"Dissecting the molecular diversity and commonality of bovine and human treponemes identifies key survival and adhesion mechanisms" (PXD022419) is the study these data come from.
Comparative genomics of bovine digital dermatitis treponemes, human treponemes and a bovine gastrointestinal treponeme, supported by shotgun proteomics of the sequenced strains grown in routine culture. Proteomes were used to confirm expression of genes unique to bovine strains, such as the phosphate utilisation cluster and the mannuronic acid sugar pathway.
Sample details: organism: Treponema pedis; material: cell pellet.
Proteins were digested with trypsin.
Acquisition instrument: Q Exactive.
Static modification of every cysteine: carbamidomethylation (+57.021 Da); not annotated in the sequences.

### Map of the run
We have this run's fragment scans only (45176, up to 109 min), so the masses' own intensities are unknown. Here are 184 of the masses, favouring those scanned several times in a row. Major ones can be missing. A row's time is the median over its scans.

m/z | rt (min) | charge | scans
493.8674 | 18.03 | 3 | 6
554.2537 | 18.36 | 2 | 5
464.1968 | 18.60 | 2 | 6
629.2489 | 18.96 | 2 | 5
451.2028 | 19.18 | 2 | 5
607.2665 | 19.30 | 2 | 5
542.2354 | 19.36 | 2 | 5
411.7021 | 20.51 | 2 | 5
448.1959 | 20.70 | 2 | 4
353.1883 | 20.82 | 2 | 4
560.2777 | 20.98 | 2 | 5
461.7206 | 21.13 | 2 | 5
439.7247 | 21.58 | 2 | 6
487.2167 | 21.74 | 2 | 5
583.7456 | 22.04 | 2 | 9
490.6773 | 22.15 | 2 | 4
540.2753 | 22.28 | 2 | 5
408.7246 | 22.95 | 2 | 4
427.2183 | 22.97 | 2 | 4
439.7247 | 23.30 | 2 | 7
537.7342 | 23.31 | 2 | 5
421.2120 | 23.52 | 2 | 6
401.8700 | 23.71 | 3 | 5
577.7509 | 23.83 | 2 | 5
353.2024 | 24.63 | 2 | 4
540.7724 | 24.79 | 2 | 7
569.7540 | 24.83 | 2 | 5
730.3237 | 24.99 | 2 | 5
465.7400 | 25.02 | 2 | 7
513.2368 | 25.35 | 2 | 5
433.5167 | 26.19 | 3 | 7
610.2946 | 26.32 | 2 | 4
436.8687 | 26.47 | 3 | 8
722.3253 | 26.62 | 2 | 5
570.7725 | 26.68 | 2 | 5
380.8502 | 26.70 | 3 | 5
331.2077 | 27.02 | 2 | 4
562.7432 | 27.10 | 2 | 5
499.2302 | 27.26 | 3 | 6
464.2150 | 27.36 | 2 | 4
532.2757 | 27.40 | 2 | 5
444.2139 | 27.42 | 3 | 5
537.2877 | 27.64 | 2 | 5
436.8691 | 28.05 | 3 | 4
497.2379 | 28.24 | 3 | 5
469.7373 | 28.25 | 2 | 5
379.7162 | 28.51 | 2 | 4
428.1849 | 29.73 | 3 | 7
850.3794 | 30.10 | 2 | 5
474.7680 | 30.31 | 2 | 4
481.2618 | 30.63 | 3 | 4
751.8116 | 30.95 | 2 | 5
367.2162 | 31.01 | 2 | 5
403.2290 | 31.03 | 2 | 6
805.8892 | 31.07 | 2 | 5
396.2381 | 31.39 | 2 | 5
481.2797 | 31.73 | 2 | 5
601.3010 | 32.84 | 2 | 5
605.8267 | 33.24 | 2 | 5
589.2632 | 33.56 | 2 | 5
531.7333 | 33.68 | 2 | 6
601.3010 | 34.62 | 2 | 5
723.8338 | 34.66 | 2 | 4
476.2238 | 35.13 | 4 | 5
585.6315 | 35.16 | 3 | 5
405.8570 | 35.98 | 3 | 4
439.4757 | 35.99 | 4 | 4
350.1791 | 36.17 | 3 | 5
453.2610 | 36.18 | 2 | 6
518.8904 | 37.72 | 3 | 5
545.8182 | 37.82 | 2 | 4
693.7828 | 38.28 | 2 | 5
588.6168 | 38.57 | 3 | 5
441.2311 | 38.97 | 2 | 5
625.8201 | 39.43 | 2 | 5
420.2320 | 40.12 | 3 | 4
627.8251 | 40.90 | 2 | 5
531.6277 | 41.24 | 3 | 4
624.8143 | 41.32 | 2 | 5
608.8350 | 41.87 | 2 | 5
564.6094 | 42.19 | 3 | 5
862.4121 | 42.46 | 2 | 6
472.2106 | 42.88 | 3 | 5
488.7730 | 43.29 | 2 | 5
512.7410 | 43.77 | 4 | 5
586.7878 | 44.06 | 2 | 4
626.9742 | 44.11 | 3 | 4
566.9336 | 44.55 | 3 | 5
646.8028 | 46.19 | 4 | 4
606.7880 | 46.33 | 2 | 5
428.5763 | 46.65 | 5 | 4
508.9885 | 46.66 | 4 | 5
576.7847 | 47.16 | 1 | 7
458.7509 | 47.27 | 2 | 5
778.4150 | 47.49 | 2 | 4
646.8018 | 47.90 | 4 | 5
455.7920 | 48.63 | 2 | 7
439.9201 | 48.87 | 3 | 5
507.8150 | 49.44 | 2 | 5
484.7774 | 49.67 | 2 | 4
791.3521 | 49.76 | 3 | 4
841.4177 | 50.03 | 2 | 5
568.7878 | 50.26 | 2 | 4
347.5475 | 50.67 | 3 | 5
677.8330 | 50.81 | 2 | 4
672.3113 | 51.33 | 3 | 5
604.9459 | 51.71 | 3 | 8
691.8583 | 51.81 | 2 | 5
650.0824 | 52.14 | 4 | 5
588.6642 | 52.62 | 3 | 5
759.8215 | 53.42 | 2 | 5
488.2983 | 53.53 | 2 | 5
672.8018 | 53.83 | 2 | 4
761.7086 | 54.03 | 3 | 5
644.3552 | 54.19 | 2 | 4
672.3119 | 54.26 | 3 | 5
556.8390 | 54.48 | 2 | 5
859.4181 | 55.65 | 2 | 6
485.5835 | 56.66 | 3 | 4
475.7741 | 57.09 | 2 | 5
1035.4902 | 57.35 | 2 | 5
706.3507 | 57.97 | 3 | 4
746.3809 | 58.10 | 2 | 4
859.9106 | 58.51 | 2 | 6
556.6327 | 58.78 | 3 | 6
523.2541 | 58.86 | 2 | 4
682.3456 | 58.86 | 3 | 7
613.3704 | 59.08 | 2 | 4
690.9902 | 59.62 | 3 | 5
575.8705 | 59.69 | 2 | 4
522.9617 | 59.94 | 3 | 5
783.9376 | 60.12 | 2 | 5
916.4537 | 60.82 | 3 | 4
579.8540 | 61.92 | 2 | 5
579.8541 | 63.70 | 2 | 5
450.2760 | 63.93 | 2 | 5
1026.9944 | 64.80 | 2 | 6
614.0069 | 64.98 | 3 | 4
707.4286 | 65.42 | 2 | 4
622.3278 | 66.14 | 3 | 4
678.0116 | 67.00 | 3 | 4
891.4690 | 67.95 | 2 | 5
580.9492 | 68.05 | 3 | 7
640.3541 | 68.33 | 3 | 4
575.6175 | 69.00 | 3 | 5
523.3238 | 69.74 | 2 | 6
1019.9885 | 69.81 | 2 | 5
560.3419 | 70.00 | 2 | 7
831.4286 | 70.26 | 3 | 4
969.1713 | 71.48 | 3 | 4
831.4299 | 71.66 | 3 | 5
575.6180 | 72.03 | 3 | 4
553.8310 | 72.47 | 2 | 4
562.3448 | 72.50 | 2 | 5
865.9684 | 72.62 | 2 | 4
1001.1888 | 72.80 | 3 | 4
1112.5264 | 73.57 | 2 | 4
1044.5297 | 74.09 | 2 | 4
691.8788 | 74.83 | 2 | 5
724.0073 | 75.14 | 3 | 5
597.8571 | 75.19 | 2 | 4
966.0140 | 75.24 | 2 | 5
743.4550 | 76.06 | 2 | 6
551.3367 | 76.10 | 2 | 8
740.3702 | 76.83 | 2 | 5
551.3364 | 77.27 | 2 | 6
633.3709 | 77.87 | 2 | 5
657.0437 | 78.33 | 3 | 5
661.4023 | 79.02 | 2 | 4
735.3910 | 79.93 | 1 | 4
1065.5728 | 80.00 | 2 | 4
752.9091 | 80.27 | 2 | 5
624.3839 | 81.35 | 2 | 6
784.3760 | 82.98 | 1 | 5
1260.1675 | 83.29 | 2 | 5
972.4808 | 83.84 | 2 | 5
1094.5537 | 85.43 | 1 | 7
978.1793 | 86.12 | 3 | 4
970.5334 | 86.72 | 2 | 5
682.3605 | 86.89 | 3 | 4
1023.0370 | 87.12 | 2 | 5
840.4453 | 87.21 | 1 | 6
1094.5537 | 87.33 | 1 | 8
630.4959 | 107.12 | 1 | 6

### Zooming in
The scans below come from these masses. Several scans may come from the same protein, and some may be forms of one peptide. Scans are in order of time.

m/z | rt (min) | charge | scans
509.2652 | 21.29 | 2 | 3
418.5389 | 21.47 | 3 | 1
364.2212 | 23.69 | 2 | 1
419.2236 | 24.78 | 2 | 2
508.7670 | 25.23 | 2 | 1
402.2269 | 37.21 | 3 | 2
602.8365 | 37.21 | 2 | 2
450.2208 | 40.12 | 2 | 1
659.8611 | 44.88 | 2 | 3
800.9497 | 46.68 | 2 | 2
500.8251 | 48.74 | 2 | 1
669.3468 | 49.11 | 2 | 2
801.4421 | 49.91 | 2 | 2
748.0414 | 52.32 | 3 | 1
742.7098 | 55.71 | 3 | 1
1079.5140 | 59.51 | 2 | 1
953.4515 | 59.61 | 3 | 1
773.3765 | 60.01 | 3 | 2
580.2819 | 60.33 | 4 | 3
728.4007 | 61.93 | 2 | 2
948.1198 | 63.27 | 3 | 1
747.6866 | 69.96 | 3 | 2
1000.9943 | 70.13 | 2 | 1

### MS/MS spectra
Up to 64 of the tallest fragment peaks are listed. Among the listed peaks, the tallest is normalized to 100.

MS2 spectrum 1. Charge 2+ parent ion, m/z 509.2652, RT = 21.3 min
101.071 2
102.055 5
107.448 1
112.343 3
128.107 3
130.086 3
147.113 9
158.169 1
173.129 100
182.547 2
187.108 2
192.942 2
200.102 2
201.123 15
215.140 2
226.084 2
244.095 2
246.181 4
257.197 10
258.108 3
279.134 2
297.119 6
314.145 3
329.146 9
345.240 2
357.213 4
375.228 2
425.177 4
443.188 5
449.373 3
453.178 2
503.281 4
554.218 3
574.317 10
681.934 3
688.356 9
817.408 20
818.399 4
Ions assigned: 101.071 (Q immonium); 102.055 (E immonium); 130.086 (y(1)-NH3); 147.113 (y(1)); 173.129 (a(2)); 200.102 (internal-AQ); 201.123 (b(2)); 226.084 (internal-EN-H2O); 244.095 (internal-EN); 246.181 (y(2)); 258.108 (internal-QE); 314.145 (internal-NAQ); 329.146 (internal-AQE); 357.213 (y(3)-H2O); 375.228 (y(3)); 443.188 (internal-ENAQ); 503.281 (y(4)); 574.317 (y(5)); 688.356 (y(6)); 817.408 (y(7))
Best match: SLENAQEVK [very strong, 99%]
Protein: KaiC-like domain-containing protein (TPE_1537, S5ZN64, Treponema pedis)

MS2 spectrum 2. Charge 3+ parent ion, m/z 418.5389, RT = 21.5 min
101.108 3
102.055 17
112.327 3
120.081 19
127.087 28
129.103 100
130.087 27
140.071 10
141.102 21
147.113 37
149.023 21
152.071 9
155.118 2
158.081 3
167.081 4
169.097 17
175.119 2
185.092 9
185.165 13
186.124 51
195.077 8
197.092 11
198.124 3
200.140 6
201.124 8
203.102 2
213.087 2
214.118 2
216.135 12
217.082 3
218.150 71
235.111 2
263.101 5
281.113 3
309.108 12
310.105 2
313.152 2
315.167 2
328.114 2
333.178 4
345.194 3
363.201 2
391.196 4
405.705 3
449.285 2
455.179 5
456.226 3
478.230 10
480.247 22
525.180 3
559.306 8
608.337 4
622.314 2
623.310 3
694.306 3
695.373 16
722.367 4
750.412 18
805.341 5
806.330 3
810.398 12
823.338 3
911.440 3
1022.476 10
Ions assigned: 101.108 (K immonium); 102.055 (E immonium); 120.081 (F immonium); 129.103 (y(1)-H2O); 130.087 (y(1)-NH3); 147.113 (y(1)); 186.124 (a(2)); 197.092 (b(2)-NH3); 198.124 (internal-SK-H2O); 200.140 (y(2)-H2O); 201.124 (y(2)-NH3); 214.118 (b(2)); 216.135 (internal-SK); 217.082 (internal-TD); 218.150 (y(2)); 263.101 (internal-FD); 315.167 (a(3)); 333.178 (y(3)); 345.194 (internal-SKF-H2O); 363.201 (internal-SKF); 391.196 (internal-KFD); 405.705 (y(7)^2); 456.226 (y(8)^2); 478.230 (internal-DSKF); 480.247 (y(4)); 608.337 (y(5)); 695.373 (y(6)); 810.398 (y(7)); 911.440 (y(8)); 1022.476 (y(9)-H2O)
Best match: NVETDSKFDAK [very strong, 99%]
Protein: KaiC-like domain-containing protein (TPE_1537, S5ZN64, Treponema pedis)

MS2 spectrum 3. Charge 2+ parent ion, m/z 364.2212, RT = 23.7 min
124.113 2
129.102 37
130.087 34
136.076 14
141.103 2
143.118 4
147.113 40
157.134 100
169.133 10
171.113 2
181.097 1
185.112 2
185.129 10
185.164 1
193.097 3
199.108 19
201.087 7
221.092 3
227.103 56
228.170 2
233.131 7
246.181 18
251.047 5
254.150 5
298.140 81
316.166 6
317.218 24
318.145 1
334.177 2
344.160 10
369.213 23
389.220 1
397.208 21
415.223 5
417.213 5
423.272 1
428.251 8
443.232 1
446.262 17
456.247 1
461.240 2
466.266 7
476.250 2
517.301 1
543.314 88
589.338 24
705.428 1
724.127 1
Ions assigned: 129.102 (y(1)-H2O); 130.087 (y(1)-NH3); 143.118 (internal-AV-CO); 147.113 (y(1)); 157.134 (a(2)); 171.113 (internal-AV); 185.129 (b(2)); 199.108 (internal-PE-CO); 201.087 (internal-EA); 227.103 (internal-PE); 228.170 (y(2)-H2O); 246.181 (y(2)); 298.140 (internal-PEA); 317.218 (y(3)); 397.208 (internal-PEAV); 428.251 (y(4)-H2O); 446.262 (y(4)); 543.314 (y(5))
Best match: ALPEAVK [strong, 90%]
Protein: KaiC-like domain-containing protein (TPE_1537, S5ZN64, Treponema pedis)

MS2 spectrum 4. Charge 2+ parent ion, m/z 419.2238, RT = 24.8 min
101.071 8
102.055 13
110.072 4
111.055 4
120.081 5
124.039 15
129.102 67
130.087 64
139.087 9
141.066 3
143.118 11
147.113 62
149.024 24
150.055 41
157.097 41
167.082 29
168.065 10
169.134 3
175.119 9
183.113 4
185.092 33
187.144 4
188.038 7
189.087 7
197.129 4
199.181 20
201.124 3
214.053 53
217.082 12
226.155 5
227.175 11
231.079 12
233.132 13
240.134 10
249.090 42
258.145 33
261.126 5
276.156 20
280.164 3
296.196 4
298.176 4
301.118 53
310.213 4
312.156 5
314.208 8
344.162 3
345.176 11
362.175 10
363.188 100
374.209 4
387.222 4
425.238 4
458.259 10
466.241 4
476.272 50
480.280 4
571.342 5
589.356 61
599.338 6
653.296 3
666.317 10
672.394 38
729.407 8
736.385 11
Ions assigned: 102.055 (E immonium); 129.102 (y(1)-H2O); 130.087 (y(1)-NH3); 147.113 (y(1)); 183.113 (internal-LS-H2O); 185.092 (b(2)-CH4SO); 189.087 (internal-SE-CO); 199.181 (internal-LL-CO); 201.124 (internal-LS); 217.082 (internal-SE); 227.175 (internal-LL); 231.079 (b(2)-H2O); 233.132 (internal-M(ox)L-CO); 249.090 (b(2)); 258.145 (y(2)-H2O); 261.126 (internal-M(ox)L); 276.156 (y(2)); 296.196 (internal-LLS-H2O); 298.176 (b(3)-CH4SO); 314.208 (internal-LLS); 344.162 (b(3)-H2O); 345.176 (y(3)-H2O); 362.175 (b(3)); 363.188 (y(3)); 374.209 (internal-M(ox)LL); 387.222 (precursor-CH4SO^2); 458.259 (y(4)-H2O); 476.272 (y(4)); 571.342 (y(5)-H2O); 589.356 (y(5)); 672.394 (y(6)-CH4SO); 736.385 (y(6))
Best match: TM(ox)LLSEK [very strong, 99%]
Protein: KaiC-like domain-containing protein (TPE_1537, S5ZN64, Treponema pedis)

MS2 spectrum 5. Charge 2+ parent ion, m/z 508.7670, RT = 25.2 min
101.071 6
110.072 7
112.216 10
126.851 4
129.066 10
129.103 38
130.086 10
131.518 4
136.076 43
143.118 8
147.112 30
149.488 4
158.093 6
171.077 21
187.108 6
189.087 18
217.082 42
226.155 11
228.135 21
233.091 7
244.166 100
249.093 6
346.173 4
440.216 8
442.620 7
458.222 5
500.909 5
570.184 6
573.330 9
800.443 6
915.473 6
Ions assigned: 101.071 (Q immonium); 129.103 (y(1)-H2O); 130.086 (y(1)-NH3); 147.112 (y(1)); 189.087 (a(2)); 217.082 (b(2)); 226.155 (y(2)-H2O); 228.135 (internal-VQ); 244.166 (y(2)); 458.222 (internal-QITD); 573.330 (y(5)); 800.443 (y(7)); 915.473 (y(8))
Best match: TDVQITDPK [strong, 90%]
Protein: Flagellin FlaG (TPE_2207, S6A4R0, Treponema pedis)

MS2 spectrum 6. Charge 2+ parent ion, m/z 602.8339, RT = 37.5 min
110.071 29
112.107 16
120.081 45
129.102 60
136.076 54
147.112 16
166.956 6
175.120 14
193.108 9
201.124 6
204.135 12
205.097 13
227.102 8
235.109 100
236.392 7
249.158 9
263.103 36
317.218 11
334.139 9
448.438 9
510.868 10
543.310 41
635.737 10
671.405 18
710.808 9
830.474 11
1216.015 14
Ions assigned: 120.081 (F immonium); 129.102 (y(1)-H2O); 147.112 (y(1)); 201.124 (internal-SI); 204.135 (y(2)); 227.102 (internal-PE); 235.109 (a(2)); 263.103 (b(2)); 317.218 (y(3)); 334.139 (b(3)); 543.310 (y(5)); 671.405 (y(6))
Best match: DFASIKPEIGK [very strong, 99%]
Protein: Pyrophosphate--fructose 6-phosphate 1-phosphotransferase (pfp, S5ZR87, Treponema pedis)

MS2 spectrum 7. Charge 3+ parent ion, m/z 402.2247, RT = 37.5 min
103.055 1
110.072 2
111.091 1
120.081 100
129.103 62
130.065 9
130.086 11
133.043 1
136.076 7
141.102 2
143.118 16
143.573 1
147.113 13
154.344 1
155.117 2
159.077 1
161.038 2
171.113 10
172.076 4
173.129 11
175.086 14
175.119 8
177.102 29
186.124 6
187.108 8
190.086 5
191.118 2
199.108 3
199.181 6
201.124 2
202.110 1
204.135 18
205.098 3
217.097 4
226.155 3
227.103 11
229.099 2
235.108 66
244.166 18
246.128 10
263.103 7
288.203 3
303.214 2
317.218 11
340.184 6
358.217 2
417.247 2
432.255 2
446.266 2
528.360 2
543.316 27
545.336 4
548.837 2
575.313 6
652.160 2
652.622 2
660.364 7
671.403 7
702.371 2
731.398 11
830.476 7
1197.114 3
The same neutral mass as scan 6, at another charge and at about the same time. Recurring here: scan 6's b(2), y(1), y(2), y(3), y(5) and y(6).
Ions assigned: 120.081 (F immonium); 129.103 (y(1)-H2O); 130.086 (y(1)-NH3); 143.118 (internal-IG-CO); 147.113 (y(1)); 159.077 (internal-AS); 171.113 (internal-IG); 173.129 (internal-SI-CO); 186.124 (y(2)-H2O); 187.108 (y(2)-NH3); 199.108 (internal-PE-CO); 201.124 (internal-SI); 204.135 (y(2)); 226.155 (internal-KP); 227.103 (internal-PE); 235.108 (a(2)); 263.103 (b(2)); 317.218 (y(3)); 340.184 (internal-PEI); 446.266 (y(4)); 543.316 (y(5)); 671.403 (y(6))
Best match: DFASIKPEIGK [very strong, 99%]
Protein: Pyrophosphate--fructose 6-phosphate 1-phosphotransferase (pfp, S5ZR87, Treponema pedis)

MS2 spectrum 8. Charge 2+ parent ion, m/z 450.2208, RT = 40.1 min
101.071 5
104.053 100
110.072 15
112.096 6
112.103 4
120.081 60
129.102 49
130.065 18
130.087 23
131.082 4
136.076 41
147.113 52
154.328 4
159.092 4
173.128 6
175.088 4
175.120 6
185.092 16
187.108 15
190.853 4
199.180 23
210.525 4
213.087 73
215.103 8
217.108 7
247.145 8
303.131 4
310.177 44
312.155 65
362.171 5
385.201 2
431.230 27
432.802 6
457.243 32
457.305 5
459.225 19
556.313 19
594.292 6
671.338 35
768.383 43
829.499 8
Ions assigned: 104.053 (M immonium); 120.081 (F immonium); 129.102 (y(1)-H2O); 130.087 (y(1)-NH3); 136.076 (Y immonium); 147.113 (y(1)); 185.092 (internal-PD-CO); 187.108 (internal-DV-CO); 213.087 (internal-PD); 215.103 (internal-DV); 247.145 (internal-VF); 310.177 (y(2)); 312.155 (internal-PDV); 362.171 (internal-DVF); 457.243 (y(3)); 459.225 (internal-PDVF); 556.313 (y(4)); 671.338 (y(5))
Best match: MPDVFYK [very strong, 98%]
Protein: Pyrophosphate--fructose 6-phosphate 1-phosphotransferase (pfp, S5ZR87, Treponema pedis)

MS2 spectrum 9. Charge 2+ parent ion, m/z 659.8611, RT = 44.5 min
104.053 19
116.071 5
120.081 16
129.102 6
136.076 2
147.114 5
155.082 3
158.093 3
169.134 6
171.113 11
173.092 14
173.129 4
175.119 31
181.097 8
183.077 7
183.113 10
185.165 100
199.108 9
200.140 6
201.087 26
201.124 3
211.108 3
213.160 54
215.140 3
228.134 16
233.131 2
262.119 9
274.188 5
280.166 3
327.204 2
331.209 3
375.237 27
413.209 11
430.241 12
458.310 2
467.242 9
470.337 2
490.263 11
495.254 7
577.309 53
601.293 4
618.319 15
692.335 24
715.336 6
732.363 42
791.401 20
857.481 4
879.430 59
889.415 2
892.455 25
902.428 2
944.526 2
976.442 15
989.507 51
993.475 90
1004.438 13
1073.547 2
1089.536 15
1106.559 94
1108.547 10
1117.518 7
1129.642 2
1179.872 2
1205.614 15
Ions assigned: 120.081 (F immonium); 158.093 (y(1)-NH3); 173.129 (internal-TV-CO); 175.119 (y(1)); 183.113 (internal-TV-H2O); 185.165 (a(2)); 200.140 (internal-LN-CO); 201.124 (internal-TV); 213.160 (b(2)); 228.134 (internal-LN); 262.119 (internal-NF); 274.188 (y(2)); 327.204 (internal-VLN); 375.237 (y(3)); 490.263 (y(4)); 601.293 (y(5)-NH3); 618.319 (y(5)); 715.336 (y(6)-NH3); 732.363 (y(6)); 879.430 (y(7)); 976.442 (y(8)-NH3); 993.475 (y(8)); 1089.536 (y(9)-NH3); 1106.559 (y(9)); 1205.614 (y(10))
Best match: IVLNFNQDTVR [very strong, 99%]
Protein: KaiC-like domain-containing protein (TPE_1537, S5ZN64, Treponema pedis)
Likely interfering peptide: EAMPTVDFPASR (2+), giving 201.087 (b(2)); 430.241 (y(4)); 577.309 (y(5)); 692.335 (y(6)); 791.401 (y(7)); 892.455 (y(8)); 989.507 (y(9))

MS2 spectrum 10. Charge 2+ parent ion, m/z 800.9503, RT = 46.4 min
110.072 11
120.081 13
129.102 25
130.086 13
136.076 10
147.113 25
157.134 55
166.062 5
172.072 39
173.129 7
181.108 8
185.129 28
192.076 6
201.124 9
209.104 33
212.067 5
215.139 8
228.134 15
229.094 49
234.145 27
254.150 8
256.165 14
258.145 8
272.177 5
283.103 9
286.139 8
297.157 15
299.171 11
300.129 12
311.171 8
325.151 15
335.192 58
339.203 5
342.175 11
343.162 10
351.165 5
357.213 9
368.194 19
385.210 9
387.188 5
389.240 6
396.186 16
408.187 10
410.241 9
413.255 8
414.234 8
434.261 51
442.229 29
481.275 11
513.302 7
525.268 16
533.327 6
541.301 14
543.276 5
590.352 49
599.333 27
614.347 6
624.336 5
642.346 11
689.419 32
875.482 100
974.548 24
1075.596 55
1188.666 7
Ions assigned: 129.102 (y(1)-H2O); 130.086 (y(1)-NH3); 147.113 (y(1)); 157.134 (a(2)); 172.072 (internal-NG); 173.129 (internal-TV-CO); 185.129 (b(2)); 201.124 (internal-TV); 215.139 (internal-LT); 228.134 (internal-LN); 229.094 (internal-NGG); 234.145 (y(2)); 256.165 (internal-VGV); 258.145 (internal-TVG); 286.139 (internal-VGE); 299.171 (b(3)); 335.192 (y(3)); 342.175 (internal-LNGG); 343.162 (internal-GEVG); 357.213 (internal-GVVT); 385.210 (internal-VGEV); 387.188 (internal-TVGE); 396.186 (b(5)-NH3); 434.261 (y(4)); 533.327 (y(5)); 590.352 (y(6)); 614.347 (y(13)-H2O^2); 689.419 (y(7)); 875.482 (y(9)); 974.548 (y(10)); 1075.596 (y(11))
Best match: ALNGGLTVGEVGVVTSK [very strong, 99%]
Protein: KaiC-like domain-containing protein (TPE_1537, S5ZN64, Treponema pedis)

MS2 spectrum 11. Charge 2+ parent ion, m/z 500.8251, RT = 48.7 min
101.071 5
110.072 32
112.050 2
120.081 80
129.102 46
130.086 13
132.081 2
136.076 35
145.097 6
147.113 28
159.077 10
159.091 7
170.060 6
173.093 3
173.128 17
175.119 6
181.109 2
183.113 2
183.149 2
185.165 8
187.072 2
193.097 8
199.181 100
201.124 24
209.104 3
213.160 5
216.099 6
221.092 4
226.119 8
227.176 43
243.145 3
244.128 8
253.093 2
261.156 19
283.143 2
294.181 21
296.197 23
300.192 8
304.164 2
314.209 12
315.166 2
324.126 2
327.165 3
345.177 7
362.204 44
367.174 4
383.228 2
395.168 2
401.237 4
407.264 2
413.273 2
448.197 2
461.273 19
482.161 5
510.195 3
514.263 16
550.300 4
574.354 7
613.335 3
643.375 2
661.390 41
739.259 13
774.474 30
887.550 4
Ions assigned: 129.102 (y(1)-H2O); 130.086 (y(1)-NH3); 147.113 (y(1)); 173.128 (internal-IS-CO); 183.113 (internal-IS-H2O); 185.165 (internal-LV-CO); 199.181 (a(2)); 201.124 (internal-IS); 213.160 (internal-LV); 216.099 (internal-TN); 227.176 (b(2)); 243.145 (y(2)-H2O); 244.128 (y(2)-NH3); 261.156 (y(2)); 296.197 (internal-LIS-H2O); 300.192 (internal-SLV); 314.209 (internal-LIS); 315.166 (internal-VTN); 345.177 (y(3)-NH3); 362.204 (y(3)); 401.237 (internal-SLVT); 413.273 (internal-ISLV); 461.273 (y(4)); 574.354 (y(5)); 643.375 (y(6)-H2O); 661.390 (y(6)); 774.474 (y(7)); 887.550 (y(8))
Best match: LLISLVTNK [very strong, 99%]
Protein: Pyrophosphate--fructose 6-phosphate 1-phosphotransferase (pfp, S5ZR87, Treponema pedis)
Likely interfering peptide: DAAHDGGDFVGYFK (3+), giving 187.072 (b(2)); 294.181 (y(2)); 395.168 (b(4)); 510.195 (b(5)); 514.263 (y(4)); 613.335 (y(5))

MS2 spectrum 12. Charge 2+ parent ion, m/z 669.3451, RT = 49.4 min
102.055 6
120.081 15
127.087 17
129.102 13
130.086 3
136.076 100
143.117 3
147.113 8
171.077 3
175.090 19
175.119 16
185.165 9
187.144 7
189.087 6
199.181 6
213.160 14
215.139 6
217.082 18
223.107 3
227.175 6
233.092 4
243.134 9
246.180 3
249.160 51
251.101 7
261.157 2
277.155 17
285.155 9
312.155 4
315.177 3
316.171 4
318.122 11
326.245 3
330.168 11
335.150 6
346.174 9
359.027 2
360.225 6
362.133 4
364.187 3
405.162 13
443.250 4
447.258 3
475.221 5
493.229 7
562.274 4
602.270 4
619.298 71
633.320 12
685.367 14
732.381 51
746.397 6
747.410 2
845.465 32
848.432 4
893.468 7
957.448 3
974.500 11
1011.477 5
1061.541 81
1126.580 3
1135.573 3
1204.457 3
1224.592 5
Ions assigned: 102.055 (E immonium); 136.076 (Y immonium); 175.119 (y(1)); 189.087 (internal-SE-CO); 199.181 (internal-LI-CO); 215.139 (internal-EL-CO); 217.082 (internal-SE); 223.107 (internal-YS-CO); 227.175 (internal-LI); 233.092 (internal-YS-H2O); 243.134 (internal-EL); 249.160 (a(2)); 251.101 (internal-YS); 277.155 (b(2)); 285.155 (internal-IGN); 312.155 (internal-SEL-H2O); 318.122 (y(2)-NH3); 330.168 (internal-SEL); 335.150 (y(2)); 346.174 (b(3)-H2O); 364.187 (b(3)); 443.250 (internal-SELI); 475.221 (b(4)-H2O); 493.229 (b(4)); 562.274 (y(4)); 602.270 (y(5)-NH3); 619.298 (y(5)); 732.381 (y(6)); 845.465 (y(7)); 974.500 (y(8)); 1061.541 (y(9))
Best match: LYSELIGNICR [strong, 90%]
Protein: Pyrophosphate--fructose 6-phosphate 1-phosphotransferase (pfp, S5ZR87, Treponema pedis)

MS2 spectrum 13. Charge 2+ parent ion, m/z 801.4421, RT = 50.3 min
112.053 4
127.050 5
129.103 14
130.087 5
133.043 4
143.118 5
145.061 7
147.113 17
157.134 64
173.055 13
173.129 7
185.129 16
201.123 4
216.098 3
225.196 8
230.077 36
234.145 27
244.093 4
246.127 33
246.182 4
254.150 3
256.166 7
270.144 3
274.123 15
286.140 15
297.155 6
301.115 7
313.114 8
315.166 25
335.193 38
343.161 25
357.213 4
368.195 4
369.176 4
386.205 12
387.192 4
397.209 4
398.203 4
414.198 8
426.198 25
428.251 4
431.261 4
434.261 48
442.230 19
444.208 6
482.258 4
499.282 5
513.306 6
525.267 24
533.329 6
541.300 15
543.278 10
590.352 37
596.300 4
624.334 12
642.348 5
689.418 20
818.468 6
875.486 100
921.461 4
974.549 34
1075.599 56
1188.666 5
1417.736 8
Against scan 10, this peptide measures about 0.98 Da heavier. Shared peaks include scan 10's y(3), y(4), y(5), y(6), y(7), y(9), y(10) and y(11).
Ions assigned: 129.103 (y(1)-H2O); 130.087 (y(1)-NH3); 145.061 (internal-N(deam)G-CO); 147.113 (y(1)); 157.134 (a(2)); 173.055 (internal-N(deam)G); 173.129 (internal-TV-CO); 185.129 (b(2)); 201.123 (internal-TV); 230.077 (internal-N(deam)GG); 234.145 (y(2)); 256.166 (internal-VGV); 286.140 (internal-LN(deam)G); 335.193 (y(3)); 343.161 (internal-LN(deam)GG); 357.213 (internal-GVVT); 386.205 (a(5)); 414.198 (b(5)); 434.261 (y(4)); 533.329 (y(5)); 590.352 (y(6)); 689.418 (y(7)); 818.468 (y(8)); 875.486 (y(9)); 974.549 (y(10)); 1075.599 (y(11)); 1417.736 (y(15))
Best match: ALN(deam)GGLTVGEVGVVTSK [very strong, 98%]
Protein: KaiC-like domain-containing protein (TPE_1537, S5ZN64, Treponema pedis)

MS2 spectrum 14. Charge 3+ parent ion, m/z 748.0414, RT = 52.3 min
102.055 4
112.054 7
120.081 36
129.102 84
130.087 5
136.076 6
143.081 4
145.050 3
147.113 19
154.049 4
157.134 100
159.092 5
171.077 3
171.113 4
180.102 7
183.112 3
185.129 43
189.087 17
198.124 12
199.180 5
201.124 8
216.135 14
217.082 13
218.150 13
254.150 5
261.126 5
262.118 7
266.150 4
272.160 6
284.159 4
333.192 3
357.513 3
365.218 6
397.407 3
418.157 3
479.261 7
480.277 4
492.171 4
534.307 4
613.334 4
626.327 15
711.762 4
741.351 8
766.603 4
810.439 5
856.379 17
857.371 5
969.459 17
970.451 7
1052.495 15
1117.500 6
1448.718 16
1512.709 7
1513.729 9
Ions assigned: 102.055 (E immonium); 120.081 (F immonium); 129.102 (y(1)-H2O); 130.087 (y(1)-NH3); 147.113 (y(1)); 157.134 (a(2)); 183.112 (y(3)^2); 185.129 (b(2)); 189.087 (internal-SE-CO); 198.124 (internal-SK-H2O); 201.124 (y(2)-NH3); 216.135 (internal-SK); 217.082 (internal-SE); 218.150 (y(2)); 254.150 (b(3)-H2O); 261.126 (internal-IM(ox)); 262.118 (internal-FN); 266.150 (internal-PSV-H2O); 272.160 (b(3)); 284.159 (internal-PSV); 365.218 (y(3)); 479.261 (y(4)); 492.171 (internal-DDFN); 626.327 (y(5)); 741.351 (y(6)); 856.379 (y(7)); 969.459 (y(8))
Best match: ALSEGGSKPSVIM(ox)IDDFNFAK [very strong, 99%]
Protein: KaiC-like domain-containing protein (TPE_1537, S5ZN64, Treponema pedis)

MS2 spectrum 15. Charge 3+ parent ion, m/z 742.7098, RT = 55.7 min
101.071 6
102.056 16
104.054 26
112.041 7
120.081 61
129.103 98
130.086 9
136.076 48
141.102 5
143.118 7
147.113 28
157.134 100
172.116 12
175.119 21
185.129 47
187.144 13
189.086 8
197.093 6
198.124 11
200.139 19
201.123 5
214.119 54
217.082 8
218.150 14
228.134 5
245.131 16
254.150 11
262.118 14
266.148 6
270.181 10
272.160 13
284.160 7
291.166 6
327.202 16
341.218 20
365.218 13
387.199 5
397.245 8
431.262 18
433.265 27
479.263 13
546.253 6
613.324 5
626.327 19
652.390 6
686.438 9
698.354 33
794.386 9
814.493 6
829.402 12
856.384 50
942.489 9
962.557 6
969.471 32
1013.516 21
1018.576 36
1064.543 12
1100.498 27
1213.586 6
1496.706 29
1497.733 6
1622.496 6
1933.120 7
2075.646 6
Against scan 14, the neutral mass is about 15.99 Da lighter. Shared peaks include that scan's b(3), y(1), y(2), y(3), y(4), y(5), y(7) and y(8).
Ions assigned: 102.056 (E immonium); 104.054 (M immonium); 120.081 (F immonium); 129.103 (y(1)-H2O); 130.086 (y(1)-NH3); 147.113 (y(1)); 157.134 (a(2)); 185.129 (b(2)); 189.086 (internal-SE-CO); 200.139 (y(2)-H2O); 201.123 (y(2)-NH3); 217.082 (internal-SE); 218.150 (y(2)); 245.131 (internal-IM); 254.150 (b(3)-H2O); 262.118 (internal-FN); 266.148 (internal-PSV-H2O); 272.160 (b(3)); 284.160 (internal-PSV); 365.218 (y(3)); 397.245 (internal-PSVI); 479.263 (y(4)); 626.327 (y(5)); 856.384 (y(7)); 969.471 (y(8)); 1013.516 (b(11)); 1100.498 (y(9)); 1213.586 (y(10))
Best match: ALSEGGSKPSVIMIDDFNFAK [very strong, 99%]
Protein: KaiC-like domain-containing protein (TPE_1537, S5ZN64, Treponema pedis)

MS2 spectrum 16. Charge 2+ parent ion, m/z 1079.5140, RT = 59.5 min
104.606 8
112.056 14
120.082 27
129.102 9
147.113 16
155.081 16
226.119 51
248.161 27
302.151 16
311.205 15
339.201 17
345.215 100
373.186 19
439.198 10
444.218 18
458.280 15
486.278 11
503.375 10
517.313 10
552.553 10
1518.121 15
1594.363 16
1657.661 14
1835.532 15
Ions assigned: 120.082 (F immonium); 129.102 (y(1)-H2O); 147.113 (y(1)); 155.081 (internal-PG); 226.119 (internal-PGA); 248.161 (y(2)); 302.151 (b(3)); 339.201 (internal-PGAI); 345.215 (y(3)); 373.186 (b(4)); 439.198 (internal-QYF); 458.280 (a(5)); 486.278 (b(5))
Best match: FPGAIQYFGDSEVCEIPTK [strong, 90%]
Protein: Pyrophosphate--fructose 6-phosphate 1-phosphotransferase (pfp, S5ZR87, Treponema pedis)

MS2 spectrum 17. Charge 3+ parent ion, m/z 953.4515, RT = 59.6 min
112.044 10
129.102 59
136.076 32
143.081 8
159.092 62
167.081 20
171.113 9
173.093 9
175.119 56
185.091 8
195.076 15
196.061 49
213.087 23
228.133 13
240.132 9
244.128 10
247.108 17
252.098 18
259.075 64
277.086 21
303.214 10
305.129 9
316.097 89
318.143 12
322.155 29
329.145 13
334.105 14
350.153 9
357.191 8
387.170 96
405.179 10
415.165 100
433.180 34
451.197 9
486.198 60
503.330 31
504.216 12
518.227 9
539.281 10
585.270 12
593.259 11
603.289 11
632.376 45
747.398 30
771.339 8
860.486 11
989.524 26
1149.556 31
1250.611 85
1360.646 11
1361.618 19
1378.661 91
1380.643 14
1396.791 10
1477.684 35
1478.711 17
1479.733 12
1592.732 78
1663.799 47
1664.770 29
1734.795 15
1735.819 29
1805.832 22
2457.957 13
Ions assigned: 136.076 (Y immonium); 143.081 (internal-AA); 159.092 (W immonium); 171.113 (internal-VA); 173.093 (internal-TA); 175.119 (y(1)); 213.087 (b(2)-CH4SO); 228.133 (internal-VQ); 244.128 (internal-TAA); 259.075 (b(2)-H2O); 277.086 (b(2)); 303.214 (y(2)); 316.097 (b(3)-H2O); 322.155 (internal-WY-CO); 329.145 (internal-AAAD); 334.105 (b(3)); 350.153 (internal-WY); 357.191 (internal-AVW); 405.179 (a(4)); 415.165 (b(4)-H2O); 433.180 (b(4)); 451.197 (internal-WYT); 486.198 (b(5)-H2O); 503.330 (y(4)); 504.216 (b(5)); 539.281 (b(6)-CH4SO); 585.270 (b(6)-H2O); 603.289 (b(6)); 632.376 (y(5)); 747.398 (y(6)); 771.339 (b(7)-H2O); 860.486 (y(7)); 989.524 (y(8)); 1149.556 (y(9)); 1250.611 (y(10)); 1360.646 (y(11)-H2O); 1361.618 (y(11)-NH3); 1378.661 (y(11)); 1592.732 (y(13)); 1663.799 (y(14))
Best match: EM(ox)GVAVWYTAAADVQTCEIDESLKR [very strong, 99%]
Protein: KaiC-like domain-containing protein (TPE_1537, S5ZN64, Treponema pedis)

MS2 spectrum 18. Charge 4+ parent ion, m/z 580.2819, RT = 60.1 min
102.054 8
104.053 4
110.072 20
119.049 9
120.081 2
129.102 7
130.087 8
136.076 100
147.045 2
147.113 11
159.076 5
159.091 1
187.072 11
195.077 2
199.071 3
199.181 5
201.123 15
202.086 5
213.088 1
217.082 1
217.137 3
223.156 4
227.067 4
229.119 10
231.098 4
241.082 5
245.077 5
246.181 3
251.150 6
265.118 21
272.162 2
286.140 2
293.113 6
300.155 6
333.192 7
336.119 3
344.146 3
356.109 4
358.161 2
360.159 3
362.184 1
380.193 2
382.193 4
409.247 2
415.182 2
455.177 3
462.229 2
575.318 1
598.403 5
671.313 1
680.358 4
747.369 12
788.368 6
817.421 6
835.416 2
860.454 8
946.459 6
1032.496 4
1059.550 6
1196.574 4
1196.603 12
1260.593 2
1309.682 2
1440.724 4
Ions assigned: 102.054 (E immonium); 104.053 (M immonium); 110.072 (H immonium); 129.102 (y(1)-H2O); 130.087 (y(1)-NH3); 136.076 (Y immonium); 147.113 (y(1)); 201.123 (internal-DL-CO); 217.082 (internal-ED-CO); 223.156 (internal-LH-CO); 227.067 (internal-ED-H2O); 229.119 (internal-DL); 245.077 (internal-ED); 246.181 (y(2)); 251.150 (internal-LH); 265.118 (a(2)); 293.113 (b(2)); 336.119 (internal-GDY); 344.146 (internal-DLD); 358.161 (internal-EDL); 360.159 (internal-DIM); 362.184 (internal-HLE-H2O); 380.193 (internal-HLE); 382.193 (internal-MLH); 409.247 (y(3)); 680.358 (y(6)); 817.421 (y(7)); 946.459 (y(8)); 1059.550 (y(9)); 1196.603 (y(10)); 1309.682 (y(11)); 1440.724 (y(12))
Best match: YEEDLDIMLHLEHVGDYVK [very strong, 99%]
Protein: KaiC-like domain-containing protein (TPE_1537, S5ZN64, Treponema pedis)
Likely interfering peptide: DALLGDIEWK (2+), giving 187.072 (b(2)); 300.155 (b(3)); 333.192 (y(2)); 575.318 (y(4)); 747.369 (y(6)); 860.454 (y(7))

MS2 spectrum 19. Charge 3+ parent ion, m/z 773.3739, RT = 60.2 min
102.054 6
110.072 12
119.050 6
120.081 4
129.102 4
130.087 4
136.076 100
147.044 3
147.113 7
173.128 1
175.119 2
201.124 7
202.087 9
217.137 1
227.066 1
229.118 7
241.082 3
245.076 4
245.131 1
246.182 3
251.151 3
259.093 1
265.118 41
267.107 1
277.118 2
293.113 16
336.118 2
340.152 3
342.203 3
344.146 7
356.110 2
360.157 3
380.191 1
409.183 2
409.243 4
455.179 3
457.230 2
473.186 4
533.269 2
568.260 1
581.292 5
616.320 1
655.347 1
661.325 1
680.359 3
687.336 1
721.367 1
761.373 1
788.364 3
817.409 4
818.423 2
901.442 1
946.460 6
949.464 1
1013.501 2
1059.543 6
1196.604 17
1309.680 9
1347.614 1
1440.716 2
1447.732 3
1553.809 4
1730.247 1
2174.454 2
Same neutral mass as scan 18, in a different charge state and at about the same time. The peaks in common include scan 18's y(3), y(6), y(7), y(8), y(9), y(10), y(11) and y(12).
Ions assigned: 102.054 (E immonium); 110.072 (H immonium); 129.102 (y(1)-H2O); 130.087 (y(1)-NH3); 136.076 (Y immonium); 147.113 (y(1)); 201.124 (internal-DL-CO); 217.137 (internal-IM-CO); 227.066 (internal-ED-H2O); 229.118 (internal-DL); 241.082 (internal-EE-H2O); 245.076 (internal-ED); 245.131 (internal-IM); 246.182 (y(2)); 251.151 (internal-LH); 259.093 (internal-EE); 265.118 (a(2)); 267.107 (internal-EH); 293.113 (b(2)); 336.118 (internal-GDY); 342.203 (internal-LDI); 344.146 (internal-DLD); 360.157 (internal-DIM); 380.191 (internal-HLE); 409.183 (internal-HVGD); 409.243 (y(3)); 457.230 (internal-DLDI); 473.186 (internal-EDLD); 581.292 (y(5)); 655.347 (y(11)^2); 680.359 (y(6)); 817.409 (y(7)); 946.460 (y(8)); 1013.501 (y(17)^2); 1059.543 (y(9)); 1196.604 (y(10)); 1309.680 (y(11)); 1440.716 (y(12)); 1553.809 (y(13))
Best match: YEEDLDIMLHLEHVGDYVK [very strong, 99%]
Protein: KaiC-like domain-containing protein (TPE_1537, S5ZN64, Treponema pedis)

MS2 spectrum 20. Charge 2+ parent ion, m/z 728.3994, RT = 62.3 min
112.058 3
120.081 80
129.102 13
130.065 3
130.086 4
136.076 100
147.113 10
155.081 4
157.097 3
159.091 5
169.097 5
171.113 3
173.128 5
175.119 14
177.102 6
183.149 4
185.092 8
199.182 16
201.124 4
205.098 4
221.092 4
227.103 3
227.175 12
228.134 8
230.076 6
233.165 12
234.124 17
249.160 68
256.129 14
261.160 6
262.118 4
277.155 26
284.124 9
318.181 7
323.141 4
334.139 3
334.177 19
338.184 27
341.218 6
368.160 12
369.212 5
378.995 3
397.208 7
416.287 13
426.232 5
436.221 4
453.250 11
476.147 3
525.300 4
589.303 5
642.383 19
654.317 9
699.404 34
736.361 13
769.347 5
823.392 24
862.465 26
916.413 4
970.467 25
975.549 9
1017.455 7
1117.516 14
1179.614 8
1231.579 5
Ions assigned: 120.081 (F immonium); 129.102 (y(1)-H2O); 130.086 (y(1)-NH3); 136.076 (Y immonium); 147.113 (y(1)); 155.081 (internal-GP); 171.113 (internal-GL); 177.102 (internal-GF-CO); 205.098 (internal-GF); 221.092 (internal-YG); 227.103 (internal-PE); 233.165 (internal-FL-CO); 249.160 (a(2)); 261.160 (internal-FL); 277.155 (b(2)); 284.124 (internal-GPE); 318.181 (internal-GFL); 334.177 (b(3)); 368.160 (internal-YGF); 397.208 (internal-PEGL); 416.287 (y(4)); 642.383 (y(6)); 699.404 (y(7)); 862.465 (y(8)); 975.549 (y(9))
Best match: LYGFLYGPEGLVK [very strong, 99%]
Protein: Pyrophosphate--fructose 6-phosphate 1-phosphotransferase (pfp, S5ZR87, Treponema pedis)
Likely interfering peptide: LLNFFSPVSDYR (2+), giving 175.119 (y(1)); 227.175 (b(2)); 338.184 (y(2)); 341.218 (b(3)); 736.361 (y(6)); 823.392 (y(7)); 970.467 (y(8)); 1231.579 (y(10))

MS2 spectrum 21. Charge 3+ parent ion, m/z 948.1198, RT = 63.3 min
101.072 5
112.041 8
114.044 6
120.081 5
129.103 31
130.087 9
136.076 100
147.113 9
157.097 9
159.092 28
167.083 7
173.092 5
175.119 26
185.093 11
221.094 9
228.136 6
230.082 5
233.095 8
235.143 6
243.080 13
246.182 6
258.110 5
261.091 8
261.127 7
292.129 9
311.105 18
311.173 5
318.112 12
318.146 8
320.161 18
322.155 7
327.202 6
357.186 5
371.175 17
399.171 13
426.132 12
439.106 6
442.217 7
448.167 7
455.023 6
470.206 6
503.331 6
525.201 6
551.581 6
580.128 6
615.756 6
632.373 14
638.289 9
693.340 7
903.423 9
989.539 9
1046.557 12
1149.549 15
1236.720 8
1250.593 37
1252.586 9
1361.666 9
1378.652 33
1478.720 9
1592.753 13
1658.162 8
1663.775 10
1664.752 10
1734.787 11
Against scan 17, the neutral mass is about 16.00 Da lighter. Shared peaks include that scan's y(1), y(4), y(5), y(8), y(9), y(11) and y(14). Shifted by that mass: that scan's b(2) to 261.091, b(3) to 318.112.
Ions assigned: 101.072 (Q immonium); 129.103 (internal-GV-CO); 136.076 (Y immonium); 157.097 (internal-GV); 159.092 (W immonium); 173.092 (internal-TA); 175.119 (y(1)); 228.136 (internal-VQ); 233.095 (a(2)); 243.080 (b(2)-H2O); 258.110 (internal-AAD); 261.091 (b(2)); 318.112 (b(3)); 327.202 (internal-GVAV); 399.171 (b(4)-H2O); 470.206 (b(5)-H2O); 503.331 (y(4)); 632.373 (y(5)); 903.423 (y(16)^2); 989.539 (y(8)); 1149.549 (y(9)); 1250.593 (b(12)); 1378.652 (y(11)); 1592.753 (b(15)); 1663.775 (y(14))
Best match: EMGVAVWYTAAADVQTCEIDESLKR [very strong, 99%]
Protein: KaiC-like domain-containing protein (TPE_1537, S5ZN64, Treponema pedis)

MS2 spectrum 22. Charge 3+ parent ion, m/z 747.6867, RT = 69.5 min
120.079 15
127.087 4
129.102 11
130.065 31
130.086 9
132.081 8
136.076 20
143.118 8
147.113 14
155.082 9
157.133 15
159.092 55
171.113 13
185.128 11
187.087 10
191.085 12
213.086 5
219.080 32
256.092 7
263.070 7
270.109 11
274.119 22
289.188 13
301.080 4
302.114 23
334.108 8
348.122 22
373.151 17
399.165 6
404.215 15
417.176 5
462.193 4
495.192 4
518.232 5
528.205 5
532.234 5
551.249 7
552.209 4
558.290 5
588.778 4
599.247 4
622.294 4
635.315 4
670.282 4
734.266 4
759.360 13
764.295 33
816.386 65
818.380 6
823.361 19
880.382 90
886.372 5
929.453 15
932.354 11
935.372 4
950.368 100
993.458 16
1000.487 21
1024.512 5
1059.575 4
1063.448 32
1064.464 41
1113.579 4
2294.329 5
Ions assigned: -
Best match: unassigned
Some peaks fit a peptide that may have been co-isolated: M(ox)AEFGPDWIIALGGGSAM(ox)DAAK (3+), giving 147.113 (y(1)); 219.080 (b(2)); 289.188 (y(3)); 348.122 (b(3)); 404.215 (y(4)); 495.192 (b(4)); 551.249 (y(5)); 552.209 (b(5)); 764.295 (b(7)); 823.361 (y(9)); 880.382 (y(10)); 950.368 (b(8)); 1063.448 (b(9))

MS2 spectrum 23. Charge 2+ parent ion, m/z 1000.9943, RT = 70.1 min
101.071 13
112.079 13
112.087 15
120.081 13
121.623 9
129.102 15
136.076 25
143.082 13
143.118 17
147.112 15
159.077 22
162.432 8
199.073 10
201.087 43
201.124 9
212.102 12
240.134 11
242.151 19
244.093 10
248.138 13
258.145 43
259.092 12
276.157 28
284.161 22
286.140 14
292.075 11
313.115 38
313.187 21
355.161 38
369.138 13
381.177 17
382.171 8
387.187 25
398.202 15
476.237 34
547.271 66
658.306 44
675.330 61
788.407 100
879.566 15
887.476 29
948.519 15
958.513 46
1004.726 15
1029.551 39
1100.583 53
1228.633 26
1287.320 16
Ions assigned: 101.071 (a(1)); 129.102 (y(1)-H2O); 147.112 (y(1)); 242.151 (internal-GIA); 244.093 (b(2)); 258.145 (y(2)-H2O); 276.157 (y(2)); 286.140 (internal-DGI); 313.187 (internal-AAGI); 476.237 (y(4)); 547.271 (y(5)); 1100.583 (y(11))
Best match: QDGIASAEQ(deam)QAAGIIAEAEK [very weak, 25%]; Q(deam)DGIASAEQQAAGIIAEAEK [very weak, 20%]
Protein: V-type proton ATPase subunit E (HMPREF9195_00221, A0AA87NSX1, Treponema medium), if the peptide is right

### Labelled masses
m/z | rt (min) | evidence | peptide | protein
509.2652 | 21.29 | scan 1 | SLENAQEVK | KaiC-like domain-containing protein (S5ZN64)
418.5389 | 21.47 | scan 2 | NVETDSKFDAK | KaiC-like domain-containing protein (S5ZN64)
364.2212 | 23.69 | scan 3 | ALPEAVK | KaiC-like domain-containing protein (S5ZN64)
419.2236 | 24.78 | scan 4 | TM(ox)LLSEK | KaiC-like domain-containing protein (S5ZN64)
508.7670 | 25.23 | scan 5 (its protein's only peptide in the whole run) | TDVQITDPK | Flagellin FlaG (S6A4R0) (rests on one peptide)
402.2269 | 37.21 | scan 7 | DFASIKPEIGK | pfp
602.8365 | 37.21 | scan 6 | DFASIKPEIGK | pfp
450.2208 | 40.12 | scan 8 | MPDVFYK | pfp
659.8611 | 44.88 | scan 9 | IVLNFNQDTVR | KaiC-like domain-containing protein (S5ZN64)
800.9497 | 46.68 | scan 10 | ALNGGLTVGEVGVVTSK | KaiC-like domain-containing protein (S5ZN64)
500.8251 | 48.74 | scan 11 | LLISLVTNK | pfp
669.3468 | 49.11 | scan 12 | LYSELIGNICR | pfp
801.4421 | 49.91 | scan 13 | ALN(deam)GGLTVGEVGVVTSK | KaiC-like domain-containing protein (S5ZN64)
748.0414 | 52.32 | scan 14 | ALSEGGSKPSVIM(ox)IDDFNFAK | KaiC-like domain-containing protein (S5ZN64)
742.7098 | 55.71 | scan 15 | ALSEGGSKPSVIMIDDFNFAK | KaiC-like domain-containing protein (S5ZN64)
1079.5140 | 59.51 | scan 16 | FPGAIQYFGDSEVCEIPTK | pfp
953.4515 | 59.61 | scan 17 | EM(ox)GVAVWYTAAADVQTCEIDESLKR | KaiC-like domain-containing protein (S5ZN64)
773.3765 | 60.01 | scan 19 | YEEDLDIMLHLEHVGDYVK | KaiC-like domain-containing protein (S5ZN64)
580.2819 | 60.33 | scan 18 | YEEDLDIMLHLEHVGDYVK | KaiC-like domain-containing protein (S5ZN64)
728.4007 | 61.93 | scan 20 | LYGFLYGPEGLVK | pfp
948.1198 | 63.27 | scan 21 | EMGVAVWYTAAADVQTCEIDESLKR | KaiC-like domain-containing protein (S5ZN64)
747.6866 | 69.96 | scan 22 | unknown | -
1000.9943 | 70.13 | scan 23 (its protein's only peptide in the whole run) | QDGIASAEQ(deam)QAAGIIAEAEK (only a guess) | V-type proton ATPase subunit E (A0AA87NSX1), if the peptide is right (rests on one peptide)

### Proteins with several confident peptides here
- Scans 1, 2, 3, 4, 9, 10, 13, 14, 15, 17, 18, 19 and 21: 9 peptides of KaiC-like domain-containing protein (TPE_1537, S5ZN64, Treponema pedis). These scans cover residues 18-34, 85-93, 101-111, 121-148, 156-199 and 210-227 of its 227 residues.
- Scans 6, 7, 8, 11, 12, 16 and 20: 6 peptides of Pyrophosphate--fructose 6-phosphate 1-phosphotransferase (pfp, S5ZR87, Treponema pedis). These scans cover residues 17-34, 106-118, 225-235, 394-402 and 526-544 of its 563 residues.